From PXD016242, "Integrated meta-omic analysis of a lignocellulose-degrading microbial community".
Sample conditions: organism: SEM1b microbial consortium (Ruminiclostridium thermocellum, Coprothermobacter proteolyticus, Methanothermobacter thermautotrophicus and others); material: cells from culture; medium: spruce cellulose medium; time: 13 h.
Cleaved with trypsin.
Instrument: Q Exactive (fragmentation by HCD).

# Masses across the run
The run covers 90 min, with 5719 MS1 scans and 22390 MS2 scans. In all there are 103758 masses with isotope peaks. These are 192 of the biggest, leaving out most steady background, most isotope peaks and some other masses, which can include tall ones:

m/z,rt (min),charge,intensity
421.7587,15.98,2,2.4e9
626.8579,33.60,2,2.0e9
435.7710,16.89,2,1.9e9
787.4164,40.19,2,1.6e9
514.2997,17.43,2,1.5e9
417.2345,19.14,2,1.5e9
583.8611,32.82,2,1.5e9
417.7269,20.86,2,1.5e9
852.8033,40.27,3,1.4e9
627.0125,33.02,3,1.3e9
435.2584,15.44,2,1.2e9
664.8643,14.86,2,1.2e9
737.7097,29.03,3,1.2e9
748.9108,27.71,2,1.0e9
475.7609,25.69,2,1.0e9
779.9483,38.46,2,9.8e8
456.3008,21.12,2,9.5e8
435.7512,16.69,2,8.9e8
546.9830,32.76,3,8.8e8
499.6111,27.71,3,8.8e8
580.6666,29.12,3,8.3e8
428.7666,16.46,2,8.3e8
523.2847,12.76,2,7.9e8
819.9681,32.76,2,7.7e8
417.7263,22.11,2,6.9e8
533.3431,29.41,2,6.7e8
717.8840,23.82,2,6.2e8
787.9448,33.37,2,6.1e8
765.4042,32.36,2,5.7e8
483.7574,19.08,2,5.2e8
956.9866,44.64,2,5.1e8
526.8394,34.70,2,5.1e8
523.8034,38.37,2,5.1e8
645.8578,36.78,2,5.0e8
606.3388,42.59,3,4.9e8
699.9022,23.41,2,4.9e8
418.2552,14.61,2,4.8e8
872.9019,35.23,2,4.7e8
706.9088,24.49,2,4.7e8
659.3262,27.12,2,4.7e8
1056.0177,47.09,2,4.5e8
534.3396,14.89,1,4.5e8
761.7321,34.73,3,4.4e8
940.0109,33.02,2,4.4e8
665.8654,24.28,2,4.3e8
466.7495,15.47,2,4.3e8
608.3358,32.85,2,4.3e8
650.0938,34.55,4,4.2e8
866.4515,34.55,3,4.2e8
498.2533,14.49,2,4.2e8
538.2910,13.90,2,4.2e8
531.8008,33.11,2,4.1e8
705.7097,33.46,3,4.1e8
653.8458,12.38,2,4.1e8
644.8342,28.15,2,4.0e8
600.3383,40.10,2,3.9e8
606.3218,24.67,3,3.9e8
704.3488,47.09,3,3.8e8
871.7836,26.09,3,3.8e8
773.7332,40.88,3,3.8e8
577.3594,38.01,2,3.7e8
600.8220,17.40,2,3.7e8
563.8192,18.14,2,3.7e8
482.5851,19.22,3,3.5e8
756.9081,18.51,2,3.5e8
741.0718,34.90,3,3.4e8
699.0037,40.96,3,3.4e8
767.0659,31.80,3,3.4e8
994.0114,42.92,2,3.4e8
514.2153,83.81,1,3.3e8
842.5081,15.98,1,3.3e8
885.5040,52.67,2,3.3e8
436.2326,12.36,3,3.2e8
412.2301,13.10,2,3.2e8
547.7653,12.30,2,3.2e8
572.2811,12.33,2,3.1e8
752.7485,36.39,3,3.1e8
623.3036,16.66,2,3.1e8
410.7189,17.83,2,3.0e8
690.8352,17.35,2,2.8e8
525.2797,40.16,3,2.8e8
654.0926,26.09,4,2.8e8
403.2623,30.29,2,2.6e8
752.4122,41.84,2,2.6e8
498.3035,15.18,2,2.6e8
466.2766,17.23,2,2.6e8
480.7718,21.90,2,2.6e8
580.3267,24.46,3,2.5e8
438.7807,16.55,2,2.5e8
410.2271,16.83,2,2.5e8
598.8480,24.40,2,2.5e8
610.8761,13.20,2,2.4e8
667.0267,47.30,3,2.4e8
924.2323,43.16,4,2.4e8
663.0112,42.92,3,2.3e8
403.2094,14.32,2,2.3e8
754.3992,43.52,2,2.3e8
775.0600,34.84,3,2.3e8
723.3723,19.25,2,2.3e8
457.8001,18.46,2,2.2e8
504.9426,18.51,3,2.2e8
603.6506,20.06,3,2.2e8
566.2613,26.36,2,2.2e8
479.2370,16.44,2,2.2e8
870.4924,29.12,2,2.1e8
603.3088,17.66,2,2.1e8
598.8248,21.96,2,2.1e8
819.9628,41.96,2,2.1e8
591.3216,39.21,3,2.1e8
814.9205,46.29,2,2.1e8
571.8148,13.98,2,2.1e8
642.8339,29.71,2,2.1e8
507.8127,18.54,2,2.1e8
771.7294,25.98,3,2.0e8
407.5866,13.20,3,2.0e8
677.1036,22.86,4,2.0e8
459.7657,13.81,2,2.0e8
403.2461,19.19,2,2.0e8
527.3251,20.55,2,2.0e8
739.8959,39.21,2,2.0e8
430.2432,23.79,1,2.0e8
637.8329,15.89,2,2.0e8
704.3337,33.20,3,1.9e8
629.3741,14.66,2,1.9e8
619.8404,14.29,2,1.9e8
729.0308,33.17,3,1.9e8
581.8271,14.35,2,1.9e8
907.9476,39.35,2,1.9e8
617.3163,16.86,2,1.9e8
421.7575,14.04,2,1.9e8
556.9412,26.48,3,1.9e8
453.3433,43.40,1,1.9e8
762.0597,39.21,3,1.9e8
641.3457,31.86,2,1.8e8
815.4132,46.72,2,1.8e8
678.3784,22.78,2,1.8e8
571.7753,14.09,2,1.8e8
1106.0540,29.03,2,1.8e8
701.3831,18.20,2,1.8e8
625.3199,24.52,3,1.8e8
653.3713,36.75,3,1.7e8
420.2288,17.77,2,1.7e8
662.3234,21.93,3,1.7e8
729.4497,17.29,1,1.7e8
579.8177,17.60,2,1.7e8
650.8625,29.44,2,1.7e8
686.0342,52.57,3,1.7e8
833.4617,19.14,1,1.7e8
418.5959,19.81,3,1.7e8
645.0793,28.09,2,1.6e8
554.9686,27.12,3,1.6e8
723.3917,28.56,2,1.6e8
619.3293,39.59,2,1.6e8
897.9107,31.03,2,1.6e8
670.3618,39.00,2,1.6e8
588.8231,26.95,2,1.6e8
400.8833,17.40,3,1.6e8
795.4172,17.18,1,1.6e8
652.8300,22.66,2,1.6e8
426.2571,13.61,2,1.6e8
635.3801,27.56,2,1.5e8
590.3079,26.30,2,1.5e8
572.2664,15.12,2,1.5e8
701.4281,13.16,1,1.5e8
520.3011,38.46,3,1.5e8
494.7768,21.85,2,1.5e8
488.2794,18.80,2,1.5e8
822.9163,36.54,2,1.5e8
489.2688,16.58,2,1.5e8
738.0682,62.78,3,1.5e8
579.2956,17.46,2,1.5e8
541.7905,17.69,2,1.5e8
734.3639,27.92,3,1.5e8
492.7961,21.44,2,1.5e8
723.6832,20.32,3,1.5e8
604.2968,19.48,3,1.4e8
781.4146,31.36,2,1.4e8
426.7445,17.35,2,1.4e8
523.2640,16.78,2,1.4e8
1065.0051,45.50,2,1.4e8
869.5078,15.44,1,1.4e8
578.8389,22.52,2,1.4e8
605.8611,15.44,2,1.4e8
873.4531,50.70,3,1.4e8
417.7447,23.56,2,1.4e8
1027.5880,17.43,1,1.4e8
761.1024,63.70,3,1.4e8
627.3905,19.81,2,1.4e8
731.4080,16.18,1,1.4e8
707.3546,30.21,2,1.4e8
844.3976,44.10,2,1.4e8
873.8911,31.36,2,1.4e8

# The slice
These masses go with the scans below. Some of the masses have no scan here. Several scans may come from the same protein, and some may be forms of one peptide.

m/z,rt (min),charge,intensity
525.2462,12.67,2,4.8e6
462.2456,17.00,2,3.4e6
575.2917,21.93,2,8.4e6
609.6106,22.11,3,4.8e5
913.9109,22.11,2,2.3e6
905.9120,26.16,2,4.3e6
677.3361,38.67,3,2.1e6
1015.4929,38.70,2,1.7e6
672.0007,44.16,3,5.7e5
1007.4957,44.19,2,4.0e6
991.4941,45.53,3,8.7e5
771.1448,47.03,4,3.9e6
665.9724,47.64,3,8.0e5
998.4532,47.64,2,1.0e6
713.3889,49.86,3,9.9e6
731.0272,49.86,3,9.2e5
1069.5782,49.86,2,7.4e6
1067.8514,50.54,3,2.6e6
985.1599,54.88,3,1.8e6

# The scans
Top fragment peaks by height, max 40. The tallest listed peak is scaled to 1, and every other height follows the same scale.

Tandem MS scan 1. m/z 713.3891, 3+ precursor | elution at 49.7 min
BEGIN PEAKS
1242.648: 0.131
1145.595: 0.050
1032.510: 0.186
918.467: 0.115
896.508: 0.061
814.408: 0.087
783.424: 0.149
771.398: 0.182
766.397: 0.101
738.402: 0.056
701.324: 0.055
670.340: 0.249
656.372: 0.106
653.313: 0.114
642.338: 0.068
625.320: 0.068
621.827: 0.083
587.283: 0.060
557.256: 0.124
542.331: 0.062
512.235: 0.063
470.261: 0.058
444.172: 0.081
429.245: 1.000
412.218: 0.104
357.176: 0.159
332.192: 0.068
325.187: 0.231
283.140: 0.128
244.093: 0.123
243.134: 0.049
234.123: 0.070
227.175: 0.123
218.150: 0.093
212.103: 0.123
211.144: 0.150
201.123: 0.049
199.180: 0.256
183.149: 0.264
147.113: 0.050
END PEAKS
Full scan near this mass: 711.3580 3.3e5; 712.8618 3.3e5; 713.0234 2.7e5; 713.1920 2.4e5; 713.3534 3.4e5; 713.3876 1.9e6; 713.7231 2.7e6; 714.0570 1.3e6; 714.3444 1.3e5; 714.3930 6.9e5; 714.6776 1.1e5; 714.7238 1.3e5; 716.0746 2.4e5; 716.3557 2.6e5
Fragment matches: y(1) +K (147.113), y(2) +A (218.150), y(3) +N (332.192), y(4) +P (429.245), y(5) +I (542.331), y(6) +N (656.372), y(7) +D (771.398), y(8) +F (918.467), y(9) +N (1032.510), y(10) +L (1145.595), y(11) +P (1242.648), y(11)(2+) (621.827), b(2) +LI (227.175), b(6) (670.340), b(7) +L (783.424), b(8) +L (896.508), y(2)-NH3 (201.123), y(4)-NH3 (412.218), b(6)-NH3 (653.313), b(7)-NH3 (766.397), a(2) (199.180), int. LP-CO (183.149), int. LP (211.144), int. PN (212.103), int. EL (243.134), int. EN (244.093), int. PNA (283.140), int. PLN (325.187), int. NEL (357.176), int. AENE (444.172), int. NELL (470.261), int. PLNFD (587.283), int. PLNFDN (701.324)
Ranking:
* LIAENELLPLNFDNIPNAK	0.99

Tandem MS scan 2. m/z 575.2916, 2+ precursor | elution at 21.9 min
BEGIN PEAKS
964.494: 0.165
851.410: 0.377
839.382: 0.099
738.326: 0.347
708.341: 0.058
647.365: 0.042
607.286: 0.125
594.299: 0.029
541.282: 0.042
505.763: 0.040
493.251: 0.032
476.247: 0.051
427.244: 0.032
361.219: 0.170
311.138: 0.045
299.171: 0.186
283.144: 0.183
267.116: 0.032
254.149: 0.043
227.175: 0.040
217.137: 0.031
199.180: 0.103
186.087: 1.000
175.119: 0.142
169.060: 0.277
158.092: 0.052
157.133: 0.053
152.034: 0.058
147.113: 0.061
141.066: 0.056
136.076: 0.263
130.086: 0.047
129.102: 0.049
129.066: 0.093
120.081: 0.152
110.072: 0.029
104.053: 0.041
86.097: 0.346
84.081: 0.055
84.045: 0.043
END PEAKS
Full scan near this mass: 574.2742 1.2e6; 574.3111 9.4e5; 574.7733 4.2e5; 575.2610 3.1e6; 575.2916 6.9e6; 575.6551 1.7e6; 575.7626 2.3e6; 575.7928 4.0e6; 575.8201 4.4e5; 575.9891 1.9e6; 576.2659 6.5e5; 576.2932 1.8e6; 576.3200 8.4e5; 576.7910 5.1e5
Fragment matches: y(1) +R (175.119), y(3) +SV (361.219), y(4) +D (476.247), y(5) +M (607.286), y(6) +M (738.326), y(7) +I (851.410), y(8) +I (964.494), b(2) +GQ (186.087), b(3) +I (299.171), b(2)-NH3 (169.060), a(2) (158.092), int. II-CO (199.180), int. II (227.175), imm Q-NH3 (84.045), imm L/I (86.097), imm M (104.053)
Ranking:
* GQIIMMDSVR	0.99

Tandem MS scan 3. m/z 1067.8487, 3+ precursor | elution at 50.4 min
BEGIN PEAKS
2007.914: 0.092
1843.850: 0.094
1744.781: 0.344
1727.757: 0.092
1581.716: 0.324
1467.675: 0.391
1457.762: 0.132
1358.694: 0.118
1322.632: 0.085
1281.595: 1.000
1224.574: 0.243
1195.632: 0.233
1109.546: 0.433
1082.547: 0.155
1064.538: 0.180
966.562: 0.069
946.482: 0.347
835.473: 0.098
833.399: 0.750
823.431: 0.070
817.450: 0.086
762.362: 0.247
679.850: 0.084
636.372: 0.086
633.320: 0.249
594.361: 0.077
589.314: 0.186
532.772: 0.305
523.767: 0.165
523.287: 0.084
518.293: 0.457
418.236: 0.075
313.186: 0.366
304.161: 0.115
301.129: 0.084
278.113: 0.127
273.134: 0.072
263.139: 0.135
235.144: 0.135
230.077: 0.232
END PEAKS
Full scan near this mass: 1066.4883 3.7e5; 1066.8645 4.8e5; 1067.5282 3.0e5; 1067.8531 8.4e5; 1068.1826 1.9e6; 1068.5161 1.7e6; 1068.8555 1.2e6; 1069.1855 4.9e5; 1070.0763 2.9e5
Fragment matches: y(2) +ER (304.161), y(4) +TI (518.293), y(5) +D (633.320), y(6) +E (762.362), y(7) +A (833.399), y(8) +I (946.482), y(9) +Y (1109.546), y(10) +D (1224.574), y(11) +G (1281.595), y(12) +W (1467.675), y(13) +N (1581.716), y(14) +Y (1744.781), y(15) +V (1843.850), b(2) +ND (230.077), b(8) (823.431), b(11) +GTT (1082.547), b(12) +I (1195.632), b(13) +Y (1358.694), b(13)(2+) (679.850), b(14) +V (1457.762), y(14)-NH3 (1727.757), b(11)-H2O (1064.538), b(11)-H2O(2+) (532.772), b(12)-H2O(2+) (589.314), int. YV-CO (235.144), int. YV (263.139), int. NW-CO (273.134), int. YN (278.113), int. NW (301.129), int. PSK (313.186), int. PSKPLA (594.361)
Ranking:
* NDPSKPLAGTTIYVYNWGDYIAEDTIER	0.99

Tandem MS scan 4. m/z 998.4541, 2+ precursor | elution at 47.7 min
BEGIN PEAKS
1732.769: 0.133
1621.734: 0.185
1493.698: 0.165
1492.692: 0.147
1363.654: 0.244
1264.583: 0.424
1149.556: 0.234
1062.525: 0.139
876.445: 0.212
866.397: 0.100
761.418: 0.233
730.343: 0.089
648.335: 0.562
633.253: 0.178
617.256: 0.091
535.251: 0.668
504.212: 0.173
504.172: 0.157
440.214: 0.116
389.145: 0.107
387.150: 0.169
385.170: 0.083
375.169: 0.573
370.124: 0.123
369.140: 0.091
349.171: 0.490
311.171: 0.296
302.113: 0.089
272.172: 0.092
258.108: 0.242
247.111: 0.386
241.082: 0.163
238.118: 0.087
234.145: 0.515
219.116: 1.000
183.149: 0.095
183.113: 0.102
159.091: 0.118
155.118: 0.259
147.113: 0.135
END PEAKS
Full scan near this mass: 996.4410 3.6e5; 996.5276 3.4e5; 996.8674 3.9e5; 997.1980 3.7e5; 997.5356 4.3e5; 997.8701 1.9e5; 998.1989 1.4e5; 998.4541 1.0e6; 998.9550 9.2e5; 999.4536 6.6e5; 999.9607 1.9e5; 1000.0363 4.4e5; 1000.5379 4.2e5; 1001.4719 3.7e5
Fragment matches: y(1) +K (147.113), y(2) +S (234.145), y(3) +D (349.171), y(4) +W (535.251), y(5) +L (648.335), y(6) +I (761.418), y(7) +D (876.445), y(8) +W (1062.525), y(9) +S (1149.556), y(10) +D (1264.583), y(11) +V (1363.654), y(12) +E (1492.692), y(13) +E (1621.734), b(2) +M[+15.9949]V (247.111), b(3) +Q (375.169), b(4) +E (504.212), b(5) +E (633.253), y(14)-NH3 (1732.769), y(14)-H2O(2+) (866.397), b(2)-CH4SO (183.113), b(3)-CH4SO (311.171), b(4)-CH4SO (440.214), a(2) (219.116), int. QE (258.108), int. WD (302.113), int. QEE-H2O (369.140), int. QEE (387.150), int. DSW (389.145), int. DSWD (504.172), imm W (159.091), y(12) M+1 (1493.698)
Ranking:
* M[+15.9949]VQEEVDSWDILWDSK	0.99

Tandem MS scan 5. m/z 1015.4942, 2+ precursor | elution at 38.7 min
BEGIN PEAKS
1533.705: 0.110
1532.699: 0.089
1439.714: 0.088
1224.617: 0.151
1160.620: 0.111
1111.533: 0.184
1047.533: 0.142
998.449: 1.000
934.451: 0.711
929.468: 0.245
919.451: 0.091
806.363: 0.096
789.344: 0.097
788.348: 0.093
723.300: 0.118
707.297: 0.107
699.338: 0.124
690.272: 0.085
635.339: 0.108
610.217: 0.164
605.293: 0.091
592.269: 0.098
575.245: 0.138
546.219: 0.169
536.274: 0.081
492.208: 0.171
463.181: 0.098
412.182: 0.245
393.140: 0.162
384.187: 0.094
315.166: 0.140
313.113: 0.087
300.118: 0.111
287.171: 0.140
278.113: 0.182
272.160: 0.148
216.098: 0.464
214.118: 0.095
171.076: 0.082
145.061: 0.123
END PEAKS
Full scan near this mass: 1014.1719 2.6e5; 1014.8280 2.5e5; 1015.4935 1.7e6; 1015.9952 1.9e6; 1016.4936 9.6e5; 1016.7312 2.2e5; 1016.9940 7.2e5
Fragment matches: y(4) (536.274), y(5) +Y (699.338), y(8) +PSD (998.449), y(9) +I (1111.533), y(10) +L (1224.617), b(2) +SG (145.061), b(3) +A (216.098), b(4) +V (315.166), b(6) +NY (592.269), b(7) +D (707.297), b(8) +V (806.363), b(9) +L (919.451), y(5)-CH4SO (635.339), y(8)-CH4SO (934.451), y(9)-CH4SO (1047.533), y(10)-CH4SO (1160.620), b(5)-NH3 (412.182), b(6)-NH3 (575.245), b(7)-NH3 (690.272), b(8)-NH3 (789.344), a(4) (287.171), int. VN (214.118), int. NY (278.113), int. PSD (300.118), int. NYD (393.140), int. PSDY (463.181), int. VNYD (492.208), int. PSDYM[+15.9949] (610.217), int. PSDYM[+15.9949]I (723.300)
Ranking:
* SGAVNYDVLIPSDYM[+15.9949]IEK	0.99

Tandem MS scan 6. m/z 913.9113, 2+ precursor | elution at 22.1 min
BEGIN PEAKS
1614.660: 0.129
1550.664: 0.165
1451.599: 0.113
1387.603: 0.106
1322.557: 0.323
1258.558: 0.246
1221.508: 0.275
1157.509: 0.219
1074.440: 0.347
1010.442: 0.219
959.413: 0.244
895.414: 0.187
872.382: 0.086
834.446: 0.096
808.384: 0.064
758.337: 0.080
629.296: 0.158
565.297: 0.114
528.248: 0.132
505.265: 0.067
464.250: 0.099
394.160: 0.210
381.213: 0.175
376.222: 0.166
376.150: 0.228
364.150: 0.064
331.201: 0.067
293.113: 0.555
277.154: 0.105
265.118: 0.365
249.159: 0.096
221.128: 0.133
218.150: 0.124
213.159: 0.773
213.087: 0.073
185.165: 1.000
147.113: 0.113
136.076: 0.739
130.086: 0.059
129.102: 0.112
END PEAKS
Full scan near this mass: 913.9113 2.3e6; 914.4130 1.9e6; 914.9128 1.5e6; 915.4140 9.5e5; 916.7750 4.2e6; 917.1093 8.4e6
Fragment matches: y(1) +K (147.113), y(2) +A (218.150), y(3) +Y (381.213), y(4) +M[+15.9949] (528.248), y(5) +T (629.296), y(6) +E (758.337), y(7) +N (872.382), y(8) +S (959.413), y(9) +D (1074.440), y(10) +F (1221.508), y(11) +T (1322.557), y(12) +E (1451.599), y(13) +Y (1614.660), b(2) +VI (213.159), b(3) +Y (376.222), b(4) +E (505.265), y(1)-H2O (129.102), y(1)-NH3 (130.086), y(4)-CH4SO (464.250), y(5)-CH4SO (565.297), y(7)-CH4SO (808.384), y(8)-CH4SO (895.414), y(9)-CH4SO (1010.442), y(10)-CH4SO (1157.509), y(11)-CH4SO (1258.558), y(12)-CH4SO (1387.603), y(13)-CH4SO (1550.664), a(2) (185.165), int. IY-CO (249.159), int. YE-CO (265.118), int. IY (277.154), int. YE (293.113), int. TFD (364.150), int. YET-H2O (376.150), int. YET (394.160), imm Y (136.076)
Ranking:
* VIYETFDSNETM[+15.9949]YAK	0.99

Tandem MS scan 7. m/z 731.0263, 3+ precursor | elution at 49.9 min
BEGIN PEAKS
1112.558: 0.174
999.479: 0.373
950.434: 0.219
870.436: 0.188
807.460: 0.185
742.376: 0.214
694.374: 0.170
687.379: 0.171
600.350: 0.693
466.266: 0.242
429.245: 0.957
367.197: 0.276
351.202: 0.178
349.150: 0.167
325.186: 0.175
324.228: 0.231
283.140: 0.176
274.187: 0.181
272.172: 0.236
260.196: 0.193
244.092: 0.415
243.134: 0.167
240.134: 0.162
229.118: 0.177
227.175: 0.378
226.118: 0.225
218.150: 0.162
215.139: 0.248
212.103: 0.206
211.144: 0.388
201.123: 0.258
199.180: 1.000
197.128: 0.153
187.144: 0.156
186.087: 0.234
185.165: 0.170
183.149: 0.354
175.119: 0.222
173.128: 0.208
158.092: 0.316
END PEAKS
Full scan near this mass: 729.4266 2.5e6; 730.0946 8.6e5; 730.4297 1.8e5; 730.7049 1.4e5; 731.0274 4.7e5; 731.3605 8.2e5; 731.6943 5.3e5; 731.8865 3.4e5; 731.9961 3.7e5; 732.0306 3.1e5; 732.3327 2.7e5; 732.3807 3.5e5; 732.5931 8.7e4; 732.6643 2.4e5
Fragment matches: no ion series assigned
Ranking: no peptide assigned

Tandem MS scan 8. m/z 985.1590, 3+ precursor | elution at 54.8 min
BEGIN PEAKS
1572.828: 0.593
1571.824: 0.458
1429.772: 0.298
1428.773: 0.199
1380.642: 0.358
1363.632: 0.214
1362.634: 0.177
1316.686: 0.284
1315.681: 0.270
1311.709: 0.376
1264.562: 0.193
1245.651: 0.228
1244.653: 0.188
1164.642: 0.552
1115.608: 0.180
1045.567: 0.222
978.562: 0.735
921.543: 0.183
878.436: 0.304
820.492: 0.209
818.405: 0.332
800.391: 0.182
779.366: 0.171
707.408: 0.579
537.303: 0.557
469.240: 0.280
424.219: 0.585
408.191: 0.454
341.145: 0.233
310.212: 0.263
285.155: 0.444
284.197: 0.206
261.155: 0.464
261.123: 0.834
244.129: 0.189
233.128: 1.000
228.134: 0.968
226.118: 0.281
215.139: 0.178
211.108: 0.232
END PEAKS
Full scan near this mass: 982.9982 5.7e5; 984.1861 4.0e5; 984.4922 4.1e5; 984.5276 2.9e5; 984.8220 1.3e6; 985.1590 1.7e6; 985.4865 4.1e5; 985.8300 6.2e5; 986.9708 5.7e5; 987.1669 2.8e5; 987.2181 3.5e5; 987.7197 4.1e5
Fragment matches: y(2) +NK (261.155), y(3) +Y (424.219), y(4) +L (537.303), y(6) +GI (707.408), y(7) +L (820.492), y(8) +T (921.543), y(9) +G (978.562), y(10) +W (1164.642), y(11) +F (1311.709), y(13) +PY (1571.824), b(2) +NL (228.134), b(3) +G (285.155), b(12) (1380.642), y(2)-NH3 (244.129), b(2)-NH3 (211.108), b(12)-H2O (1362.634), int. TL (215.139), int. PY-CO (233.128), int. PY (261.123), int. LGI (284.197), int. PEN (341.145), int. PYF (408.191), int. PENK (469.240), b(12)-H2O M+1 (1363.632), y(13) M+1 (1572.828)
Ranking:
* NLGYDPENKYSVPYFWGTLGILYNK selected as M+2	0.98

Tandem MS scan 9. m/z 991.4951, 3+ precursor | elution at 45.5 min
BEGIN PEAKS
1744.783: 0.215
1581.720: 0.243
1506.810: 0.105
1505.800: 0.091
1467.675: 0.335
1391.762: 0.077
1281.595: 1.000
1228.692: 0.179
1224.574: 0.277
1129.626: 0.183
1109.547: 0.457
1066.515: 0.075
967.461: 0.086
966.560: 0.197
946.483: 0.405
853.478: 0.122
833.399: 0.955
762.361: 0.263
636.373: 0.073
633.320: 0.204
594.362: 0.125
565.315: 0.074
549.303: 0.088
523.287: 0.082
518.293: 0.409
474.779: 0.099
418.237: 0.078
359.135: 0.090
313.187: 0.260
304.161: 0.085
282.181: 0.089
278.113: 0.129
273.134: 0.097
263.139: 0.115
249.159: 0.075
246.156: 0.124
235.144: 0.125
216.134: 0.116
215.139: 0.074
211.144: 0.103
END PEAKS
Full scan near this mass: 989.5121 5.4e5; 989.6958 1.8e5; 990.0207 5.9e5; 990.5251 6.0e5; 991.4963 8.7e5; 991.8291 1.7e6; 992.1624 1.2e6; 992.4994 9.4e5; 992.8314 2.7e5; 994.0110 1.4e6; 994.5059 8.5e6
Relative to scan 3, the neutral mass is about 229.06 Da lighter. Shared peaks include that scan's y(7), y(8), y(9), y(10), y(11), y(12), y(13) and y(14). Shifted by that mass, divided by the ion's charge: that scan's b(8) to 594.362 (b(6) here), b(11) to 853.478 (b(9) here), b(12) to 966.560 (b(10) here), b(13) to 1129.626 (b(11) here), b(13)(2+) to 565.315 (b(11)(2+) here).
Fragment matches: y(2) +ER (304.161), y(4) +TI (518.293), y(5) +D (633.320), y(6) +E (762.361), y(7) +A (833.399), y(8) +I (946.483), y(9) +Y (1109.547), y(10) +D (1224.574), y(11) +G (1281.595), y(12) +W (1467.675), y(13) +N (1581.720), y(14) +Y (1744.783), b(3) +PSK (313.187), b(6) +PLA (594.362), b(9) +GTT (853.478), b(10) +I (966.560), b(11) +Y (1129.626), b(11)(2+) (565.315), b(12) +V (1228.692), b(13) +Y (1391.762), b(14) +N (1505.800), b(9)-H2O(2+) (418.237), b(10)-H2O(2+) (474.779), int. PL (211.144), int. TI (215.139), int. SK (216.134), int. YV-CO (235.144), int. YV (263.139), int. YN (278.113), int. PLA (282.181), int. WGD (359.135), b(14) M+1 (1506.810)
Ranking:
* PSKPLAGTTIYVYNWGDYIAEDTIER	0.99

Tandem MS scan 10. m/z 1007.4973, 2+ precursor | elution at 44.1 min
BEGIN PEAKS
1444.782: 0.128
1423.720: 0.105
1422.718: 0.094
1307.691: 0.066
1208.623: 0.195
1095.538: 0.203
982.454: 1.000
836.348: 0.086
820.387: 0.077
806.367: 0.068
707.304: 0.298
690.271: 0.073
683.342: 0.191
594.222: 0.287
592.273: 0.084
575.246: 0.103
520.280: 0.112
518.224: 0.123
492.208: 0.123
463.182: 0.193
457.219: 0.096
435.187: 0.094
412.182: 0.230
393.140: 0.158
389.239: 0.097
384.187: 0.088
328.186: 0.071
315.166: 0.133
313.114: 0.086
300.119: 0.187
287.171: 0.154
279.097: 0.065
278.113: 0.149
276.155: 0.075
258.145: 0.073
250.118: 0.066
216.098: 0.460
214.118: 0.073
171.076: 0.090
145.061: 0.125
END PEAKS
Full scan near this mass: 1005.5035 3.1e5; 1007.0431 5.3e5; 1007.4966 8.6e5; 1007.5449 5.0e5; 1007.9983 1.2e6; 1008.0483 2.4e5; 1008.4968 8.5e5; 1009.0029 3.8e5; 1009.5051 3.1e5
Against scan 5, this peptide measures about 15.99 Da lighter. Recurring here: scan 5's b(2), b(3), b(4), b(6), b(7) and b(8). Moved by the same mass: scan 5's y(4) to 520.280, y(5) to 683.342, y(8) to 982.454, y(9) to 1095.538, y(10) to 1208.623.
Fragment matches: y(2) +EK (276.155), y(3) +I (389.239), y(4) +M (520.280), y(5) +Y (683.342), y(8) +PSD (982.454), y(9) +I (1095.538), y(10) +L (1208.623), y(11) +V (1307.691), y(12) +D (1422.718), b(2) +SG (145.061), b(3) +A (216.098), b(4) +V (315.166), b(6) +NY (592.273), b(7) +D (707.304), b(8) +V (806.367), y(2)-H2O (258.145), b(5)-NH3 (412.182), b(6)-NH3 (575.246), b(7)-NH3 (690.271), a(4) (287.171), int. VN (214.118), int. NY-CO (250.118), int. NY (278.113), int. YD (279.097), int. PSD (300.119), int. DVL (328.186), int. NYD (393.140), int. PSDY (463.182), int. VNYD (492.208), int. PSDYM (594.222), y(12) M+1 (1423.720)
Ranking:
* SGAVNYDVLIPSDYMIEK	0.99

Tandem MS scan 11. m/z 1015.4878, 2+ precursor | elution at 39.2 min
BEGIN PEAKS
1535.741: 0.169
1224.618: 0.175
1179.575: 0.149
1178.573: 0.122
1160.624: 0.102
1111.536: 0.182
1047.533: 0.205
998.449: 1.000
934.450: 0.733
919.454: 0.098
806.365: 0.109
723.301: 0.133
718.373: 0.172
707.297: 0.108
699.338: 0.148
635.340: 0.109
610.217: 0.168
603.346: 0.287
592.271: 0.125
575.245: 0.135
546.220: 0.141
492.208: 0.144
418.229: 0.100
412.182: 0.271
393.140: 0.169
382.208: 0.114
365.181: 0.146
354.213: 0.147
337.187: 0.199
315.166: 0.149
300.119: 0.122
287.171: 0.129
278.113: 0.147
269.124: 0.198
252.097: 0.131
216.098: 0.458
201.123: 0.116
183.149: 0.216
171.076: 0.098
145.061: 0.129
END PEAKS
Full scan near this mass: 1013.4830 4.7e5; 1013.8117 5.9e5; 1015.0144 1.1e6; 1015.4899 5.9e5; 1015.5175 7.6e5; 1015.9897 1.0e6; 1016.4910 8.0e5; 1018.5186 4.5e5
The same precursor as scan 5 and at about the same time. Shared peaks include that scan's b(6), b(7), b(8), b(9), y(5), y(8), y(9) and y(10).
Fragment matches: y(5) (699.338), y(8) +PSD (998.449), y(9) +I (1111.536), y(10) +L (1224.618), b(2) +SG (145.061), b(3) +A (216.098), b(4) +V (315.166), b(6) +NY (592.271), b(7) +D (707.297), b(8) +V (806.365), b(9) +L (919.454), y(5)-CH4SO (635.340), y(8)-CH4SO (934.450), y(9)-CH4SO (1047.533), y(10)-CH4SO (1160.624), b(5)-NH3 (412.182), b(6)-NH3 (575.245), a(4) (287.171), int. NY (278.113), int. PSD (300.119), int. NYD (393.140), int. VNYD (492.208), int. PSDYM[+15.9949] (610.217), int. PSDYM[+15.9949]I (723.301)
Ranking:
* SGAVNYDVLIPSDYM[+15.9949]IEK	0.90

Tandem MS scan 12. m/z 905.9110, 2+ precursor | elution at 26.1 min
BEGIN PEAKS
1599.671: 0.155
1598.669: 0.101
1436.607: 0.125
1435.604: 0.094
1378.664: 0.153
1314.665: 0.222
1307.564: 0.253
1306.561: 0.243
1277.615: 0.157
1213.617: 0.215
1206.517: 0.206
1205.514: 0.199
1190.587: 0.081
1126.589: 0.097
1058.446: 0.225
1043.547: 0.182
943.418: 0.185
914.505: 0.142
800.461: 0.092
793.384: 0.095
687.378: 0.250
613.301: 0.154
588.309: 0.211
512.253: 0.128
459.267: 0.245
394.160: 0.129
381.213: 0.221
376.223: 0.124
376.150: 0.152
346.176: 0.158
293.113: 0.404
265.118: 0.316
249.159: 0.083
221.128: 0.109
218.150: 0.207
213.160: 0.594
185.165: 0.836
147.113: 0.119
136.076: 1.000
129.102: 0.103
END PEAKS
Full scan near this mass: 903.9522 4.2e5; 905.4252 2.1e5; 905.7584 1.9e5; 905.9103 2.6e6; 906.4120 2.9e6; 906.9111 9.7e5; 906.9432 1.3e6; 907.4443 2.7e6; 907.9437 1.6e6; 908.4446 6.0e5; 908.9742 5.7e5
Compared with scan 6, this peptide measures about 16.00 Da lighter. Shared peaks include that scan's b(2), b(3), y(1), y(2) and y(3). Moved by the same mass: that scan's y(4) to 512.253, y(5) to 613.301, y(8) to 943.418, y(9) to 1058.446, y(10) to 1205.514.
Fragment matches: y(1) +K (147.113), y(2) +A (218.150), y(3) +Y (381.213), y(4) +M (512.253), y(5) +T (613.301), y(8) +SNE (943.418), y(9) +D (1058.446), y(10) +F (1205.514), y(11) +T (1306.561), y(12) +E (1435.604), y(13) +Y (1598.669), b(2) +VI (213.160), b(3) +Y (376.223), y(1)-H2O (129.102), a(2) (185.165), int. YE-CO (265.118), int. YE (293.113), int. YET-H2O (376.150), int. YET (394.160), imm Y (136.076), y(10) M+1 (1206.517), y(11) M+1 (1307.564), y(12) M+1 (1436.607), y(13) M+1 (1599.671)
Ranking:
* VIYETFDSNETMYAK	0.99

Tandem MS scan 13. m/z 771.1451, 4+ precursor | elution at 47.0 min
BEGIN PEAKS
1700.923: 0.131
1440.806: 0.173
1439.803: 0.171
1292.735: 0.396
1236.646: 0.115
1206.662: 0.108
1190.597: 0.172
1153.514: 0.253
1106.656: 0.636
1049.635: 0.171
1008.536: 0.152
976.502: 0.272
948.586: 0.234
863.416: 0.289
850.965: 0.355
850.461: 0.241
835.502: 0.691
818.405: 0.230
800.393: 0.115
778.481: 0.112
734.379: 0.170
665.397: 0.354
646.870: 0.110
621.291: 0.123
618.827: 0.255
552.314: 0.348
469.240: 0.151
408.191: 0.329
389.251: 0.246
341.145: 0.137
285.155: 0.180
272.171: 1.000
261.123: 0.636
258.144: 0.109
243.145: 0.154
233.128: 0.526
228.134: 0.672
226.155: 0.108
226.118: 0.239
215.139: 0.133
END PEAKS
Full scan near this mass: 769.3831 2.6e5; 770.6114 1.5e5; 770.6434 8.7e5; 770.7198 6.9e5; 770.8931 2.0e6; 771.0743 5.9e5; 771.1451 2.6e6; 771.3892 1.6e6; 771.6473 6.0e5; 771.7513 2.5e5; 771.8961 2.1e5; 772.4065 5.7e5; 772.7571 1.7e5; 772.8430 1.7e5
Fragment matches: y(3) +NKK (389.251), y(4) +Y (552.314), y(5) +L (665.397), y(6) +I (778.481), y(7) +G (835.502), y(8) +L (948.586), y(9) +T (1049.635), y(10) +G (1106.656), y(11) +W (1292.735), y(11)(2+) (646.870), y(12) +F (1439.803), y(14)(2+) +PY (850.461), b(2) +NL (228.134), b(3) +G (285.155), int. TL (215.139), int. PY-CO (233.128), int. NK (243.145), int. PY (261.123), int. PEN (341.145), int. PYF (408.191), int. PENK (469.240), y(14)(2+) M+1 (850.965), y(12) M+1 (1440.806)
Ranking:
* NLGYDPENKYSVPYFWGTLGILYNKK selected as M+2	0.85
* NLGYDPEN[+0.9840]KYSVPYFWGTLGILYNKK selected as M+1	0.10

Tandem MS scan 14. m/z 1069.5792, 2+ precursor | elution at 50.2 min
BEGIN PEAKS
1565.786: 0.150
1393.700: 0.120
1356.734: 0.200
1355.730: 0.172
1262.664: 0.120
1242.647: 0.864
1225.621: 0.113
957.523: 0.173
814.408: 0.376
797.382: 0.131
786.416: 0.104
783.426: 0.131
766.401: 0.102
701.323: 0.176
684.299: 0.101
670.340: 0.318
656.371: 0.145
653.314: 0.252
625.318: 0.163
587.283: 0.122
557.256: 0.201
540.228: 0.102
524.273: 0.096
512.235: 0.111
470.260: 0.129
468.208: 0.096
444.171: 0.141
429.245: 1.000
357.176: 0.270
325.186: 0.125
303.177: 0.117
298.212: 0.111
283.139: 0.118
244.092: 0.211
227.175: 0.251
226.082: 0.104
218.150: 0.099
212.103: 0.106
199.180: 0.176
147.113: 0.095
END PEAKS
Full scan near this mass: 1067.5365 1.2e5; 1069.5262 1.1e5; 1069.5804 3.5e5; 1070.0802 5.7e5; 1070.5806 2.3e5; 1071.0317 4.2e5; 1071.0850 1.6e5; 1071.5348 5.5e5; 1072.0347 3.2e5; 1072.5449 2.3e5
Same neutral mass as scan 1, in a different charge state and at about the same time. Shared peaks include that scan's b(2), b(6), b(7), y(1), y(2), y(4), y(6) and y(11).
Fragment matches: y(1) +K (147.113), y(2) +A (218.150), y(4) +PN (429.245), y(6) +NI (656.371), y(11) (1242.647), y(12) +L (1355.730), b(2) +LI (227.175), b(3) +A (298.212), b(6) +ENE (670.340), b(7) +L (783.426), y(11)-NH3 (1225.621), b(5)-NH3 (524.273), b(6)-NH3 (653.314), b(7)-NH3 (766.401), a(2) (199.180), int. PN (212.103), int. EN-H2O (226.082), int. EN (244.092), int. PNA (283.139), int. PLN (325.186), int. NEL (357.176), int. AENE (444.171), int. NELL (470.260), int. PLNFD (587.283), int. PLNFDN (701.323), y(12) M+1 (1356.734)
Ranking:
* LIAENELLPLNFDNIPNAK	0.99

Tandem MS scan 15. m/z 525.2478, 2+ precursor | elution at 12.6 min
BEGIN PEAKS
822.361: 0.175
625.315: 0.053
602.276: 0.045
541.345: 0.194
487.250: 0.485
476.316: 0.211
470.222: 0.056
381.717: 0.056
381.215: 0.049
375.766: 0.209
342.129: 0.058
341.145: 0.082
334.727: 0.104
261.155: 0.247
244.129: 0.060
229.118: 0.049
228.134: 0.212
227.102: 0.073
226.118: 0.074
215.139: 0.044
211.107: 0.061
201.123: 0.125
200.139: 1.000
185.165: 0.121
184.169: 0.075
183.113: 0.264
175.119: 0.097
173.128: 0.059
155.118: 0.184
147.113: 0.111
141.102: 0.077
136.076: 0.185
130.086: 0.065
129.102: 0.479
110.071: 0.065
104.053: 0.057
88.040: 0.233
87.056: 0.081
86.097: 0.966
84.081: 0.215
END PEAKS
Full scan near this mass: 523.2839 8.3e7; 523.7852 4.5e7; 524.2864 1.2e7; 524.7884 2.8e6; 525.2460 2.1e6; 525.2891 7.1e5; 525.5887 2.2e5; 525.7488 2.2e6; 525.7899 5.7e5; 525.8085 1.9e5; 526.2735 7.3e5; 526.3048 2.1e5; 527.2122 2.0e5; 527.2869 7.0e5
Fragment matches: y(1) +K (147.113), y(2) +N (261.155), y(4) +PE (487.250), y(4)(2+) (244.129), y(5) +D (602.276), y(7) +GY (822.361), b(2) +NL (228.134), y(1)-H2O (129.102), y(1)-NH3 (130.086), y(4)-NH3 (470.222), b(2)-NH3 (211.107), a(1) (87.056), a(2) (200.139), int. PE (227.102), int. PEN (341.145), int. DPE (342.129), imm K-NH3 (84.081), imm L/I (86.097), imm D (88.040), imm Y (136.076)
Ranking:
* NLGYDPENK	0.99

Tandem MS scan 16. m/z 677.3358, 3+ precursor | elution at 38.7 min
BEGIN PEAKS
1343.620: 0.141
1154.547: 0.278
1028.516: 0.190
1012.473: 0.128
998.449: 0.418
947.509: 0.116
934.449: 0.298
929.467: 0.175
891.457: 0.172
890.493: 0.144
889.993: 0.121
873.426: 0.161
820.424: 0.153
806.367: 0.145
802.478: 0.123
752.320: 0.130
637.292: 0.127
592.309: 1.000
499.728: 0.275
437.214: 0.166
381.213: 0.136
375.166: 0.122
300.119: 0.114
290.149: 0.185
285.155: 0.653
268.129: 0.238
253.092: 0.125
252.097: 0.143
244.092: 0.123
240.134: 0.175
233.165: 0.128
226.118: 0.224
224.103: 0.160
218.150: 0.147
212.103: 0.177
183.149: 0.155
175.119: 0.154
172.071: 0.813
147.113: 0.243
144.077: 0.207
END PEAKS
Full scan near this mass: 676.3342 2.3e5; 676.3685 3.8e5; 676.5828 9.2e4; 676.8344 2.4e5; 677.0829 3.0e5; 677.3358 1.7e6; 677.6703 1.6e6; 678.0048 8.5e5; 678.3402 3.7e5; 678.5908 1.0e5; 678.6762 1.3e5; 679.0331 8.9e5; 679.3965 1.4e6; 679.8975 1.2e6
Fragment matches: y(1) +K (147.113), y(8) (998.449), y(8)(2+) (499.728), b(8) (806.367), y(16)-H2O(2+) (934.449)
Ranking:
* SGAVNYDVLIPSDYM[+15.9949]IEK	0.60

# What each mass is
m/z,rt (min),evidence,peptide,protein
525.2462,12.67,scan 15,NLGYDPENK,Extracellular solute-binding protein family 1 (A3DDF3)
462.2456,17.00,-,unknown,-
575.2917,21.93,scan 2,GQIIMMDSVR,Extracellular solute-binding protein family 1 (A3DDF3)
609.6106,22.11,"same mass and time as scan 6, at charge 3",VIYETFDSNETM[+15.9949]YAK,Extracellular solute-binding protein family 1 (A3DDF3)
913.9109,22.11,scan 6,VIYETFDSNETM[+15.9949]YAK,Extracellular solute-binding protein family 1 (A3DDF3)
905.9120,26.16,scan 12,VIYETFDSNETMYAK,Extracellular solute-binding protein family 1 (A3DDF3)
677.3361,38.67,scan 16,SGAVNYDVLIPSDYM[+15.9949]IEK (uncertain),"Extracellular solute-binding protein family 1 (A3DDF3), if the peptide is right"
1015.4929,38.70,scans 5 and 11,SGAVNYDVLIPSDYM[+15.9949]IEK,Extracellular solute-binding protein family 1 (A3DDF3)
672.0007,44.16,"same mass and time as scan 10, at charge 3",SGAVNYDVLIPSDYMIEK,Extracellular solute-binding protein family 1 (A3DDF3)
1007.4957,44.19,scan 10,SGAVNYDVLIPSDYMIEK,Extracellular solute-binding protein family 1 (A3DDF3)
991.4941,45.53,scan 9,PSKPLAGTTIYVYNWGDYIAEDTIER,Extracellular solute-binding protein family 1 (A3DDF3)
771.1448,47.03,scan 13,NLGYDPENKYSVPYFWGTLGILYNKK selected as M+2,Extracellular solute-binding protein family 1 (A3DDF3)
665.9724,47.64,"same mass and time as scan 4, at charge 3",M[+15.9949]VQEEVDSWDILWDSK,Extracellular solute-binding protein family 1 (A3DDF3)
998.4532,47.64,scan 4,M[+15.9949]VQEEVDSWDILWDSK,Extracellular solute-binding protein family 1 (A3DDF3)
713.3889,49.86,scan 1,LIAENELLPLNFDNIPNAK,Extracellular solute-binding protein family 1 (A3DDF3)
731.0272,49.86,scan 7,unknown,-
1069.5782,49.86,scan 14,LIAENELLPLNFDNIPNAK,Extracellular solute-binding protein family 1 (A3DDF3)
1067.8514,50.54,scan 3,NDPSKPLAGTTIYVYNWGDYIAEDTIER,Extracellular solute-binding protein family 1 (A3DDF3)
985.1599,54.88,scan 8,NLGYDPENKYSVPYFWGTLGILYNK selected as M+2,Extracellular solute-binding protein family 1 (A3DDF3)

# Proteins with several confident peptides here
- Scans 1, 2, 3, 4, 5, 6, 8, 9, 10, 11, 12, 13, 14 and 15: 10 peptides of Extracellular solute-binding protein family 1 (Cthe_0747, A3DDF3, Acetivibrio thermocellus). These scans cover residues 24-51, 60-74, 77-113, 121-162 and 165-174 of its 354 residues. Scan 16 may belong here too.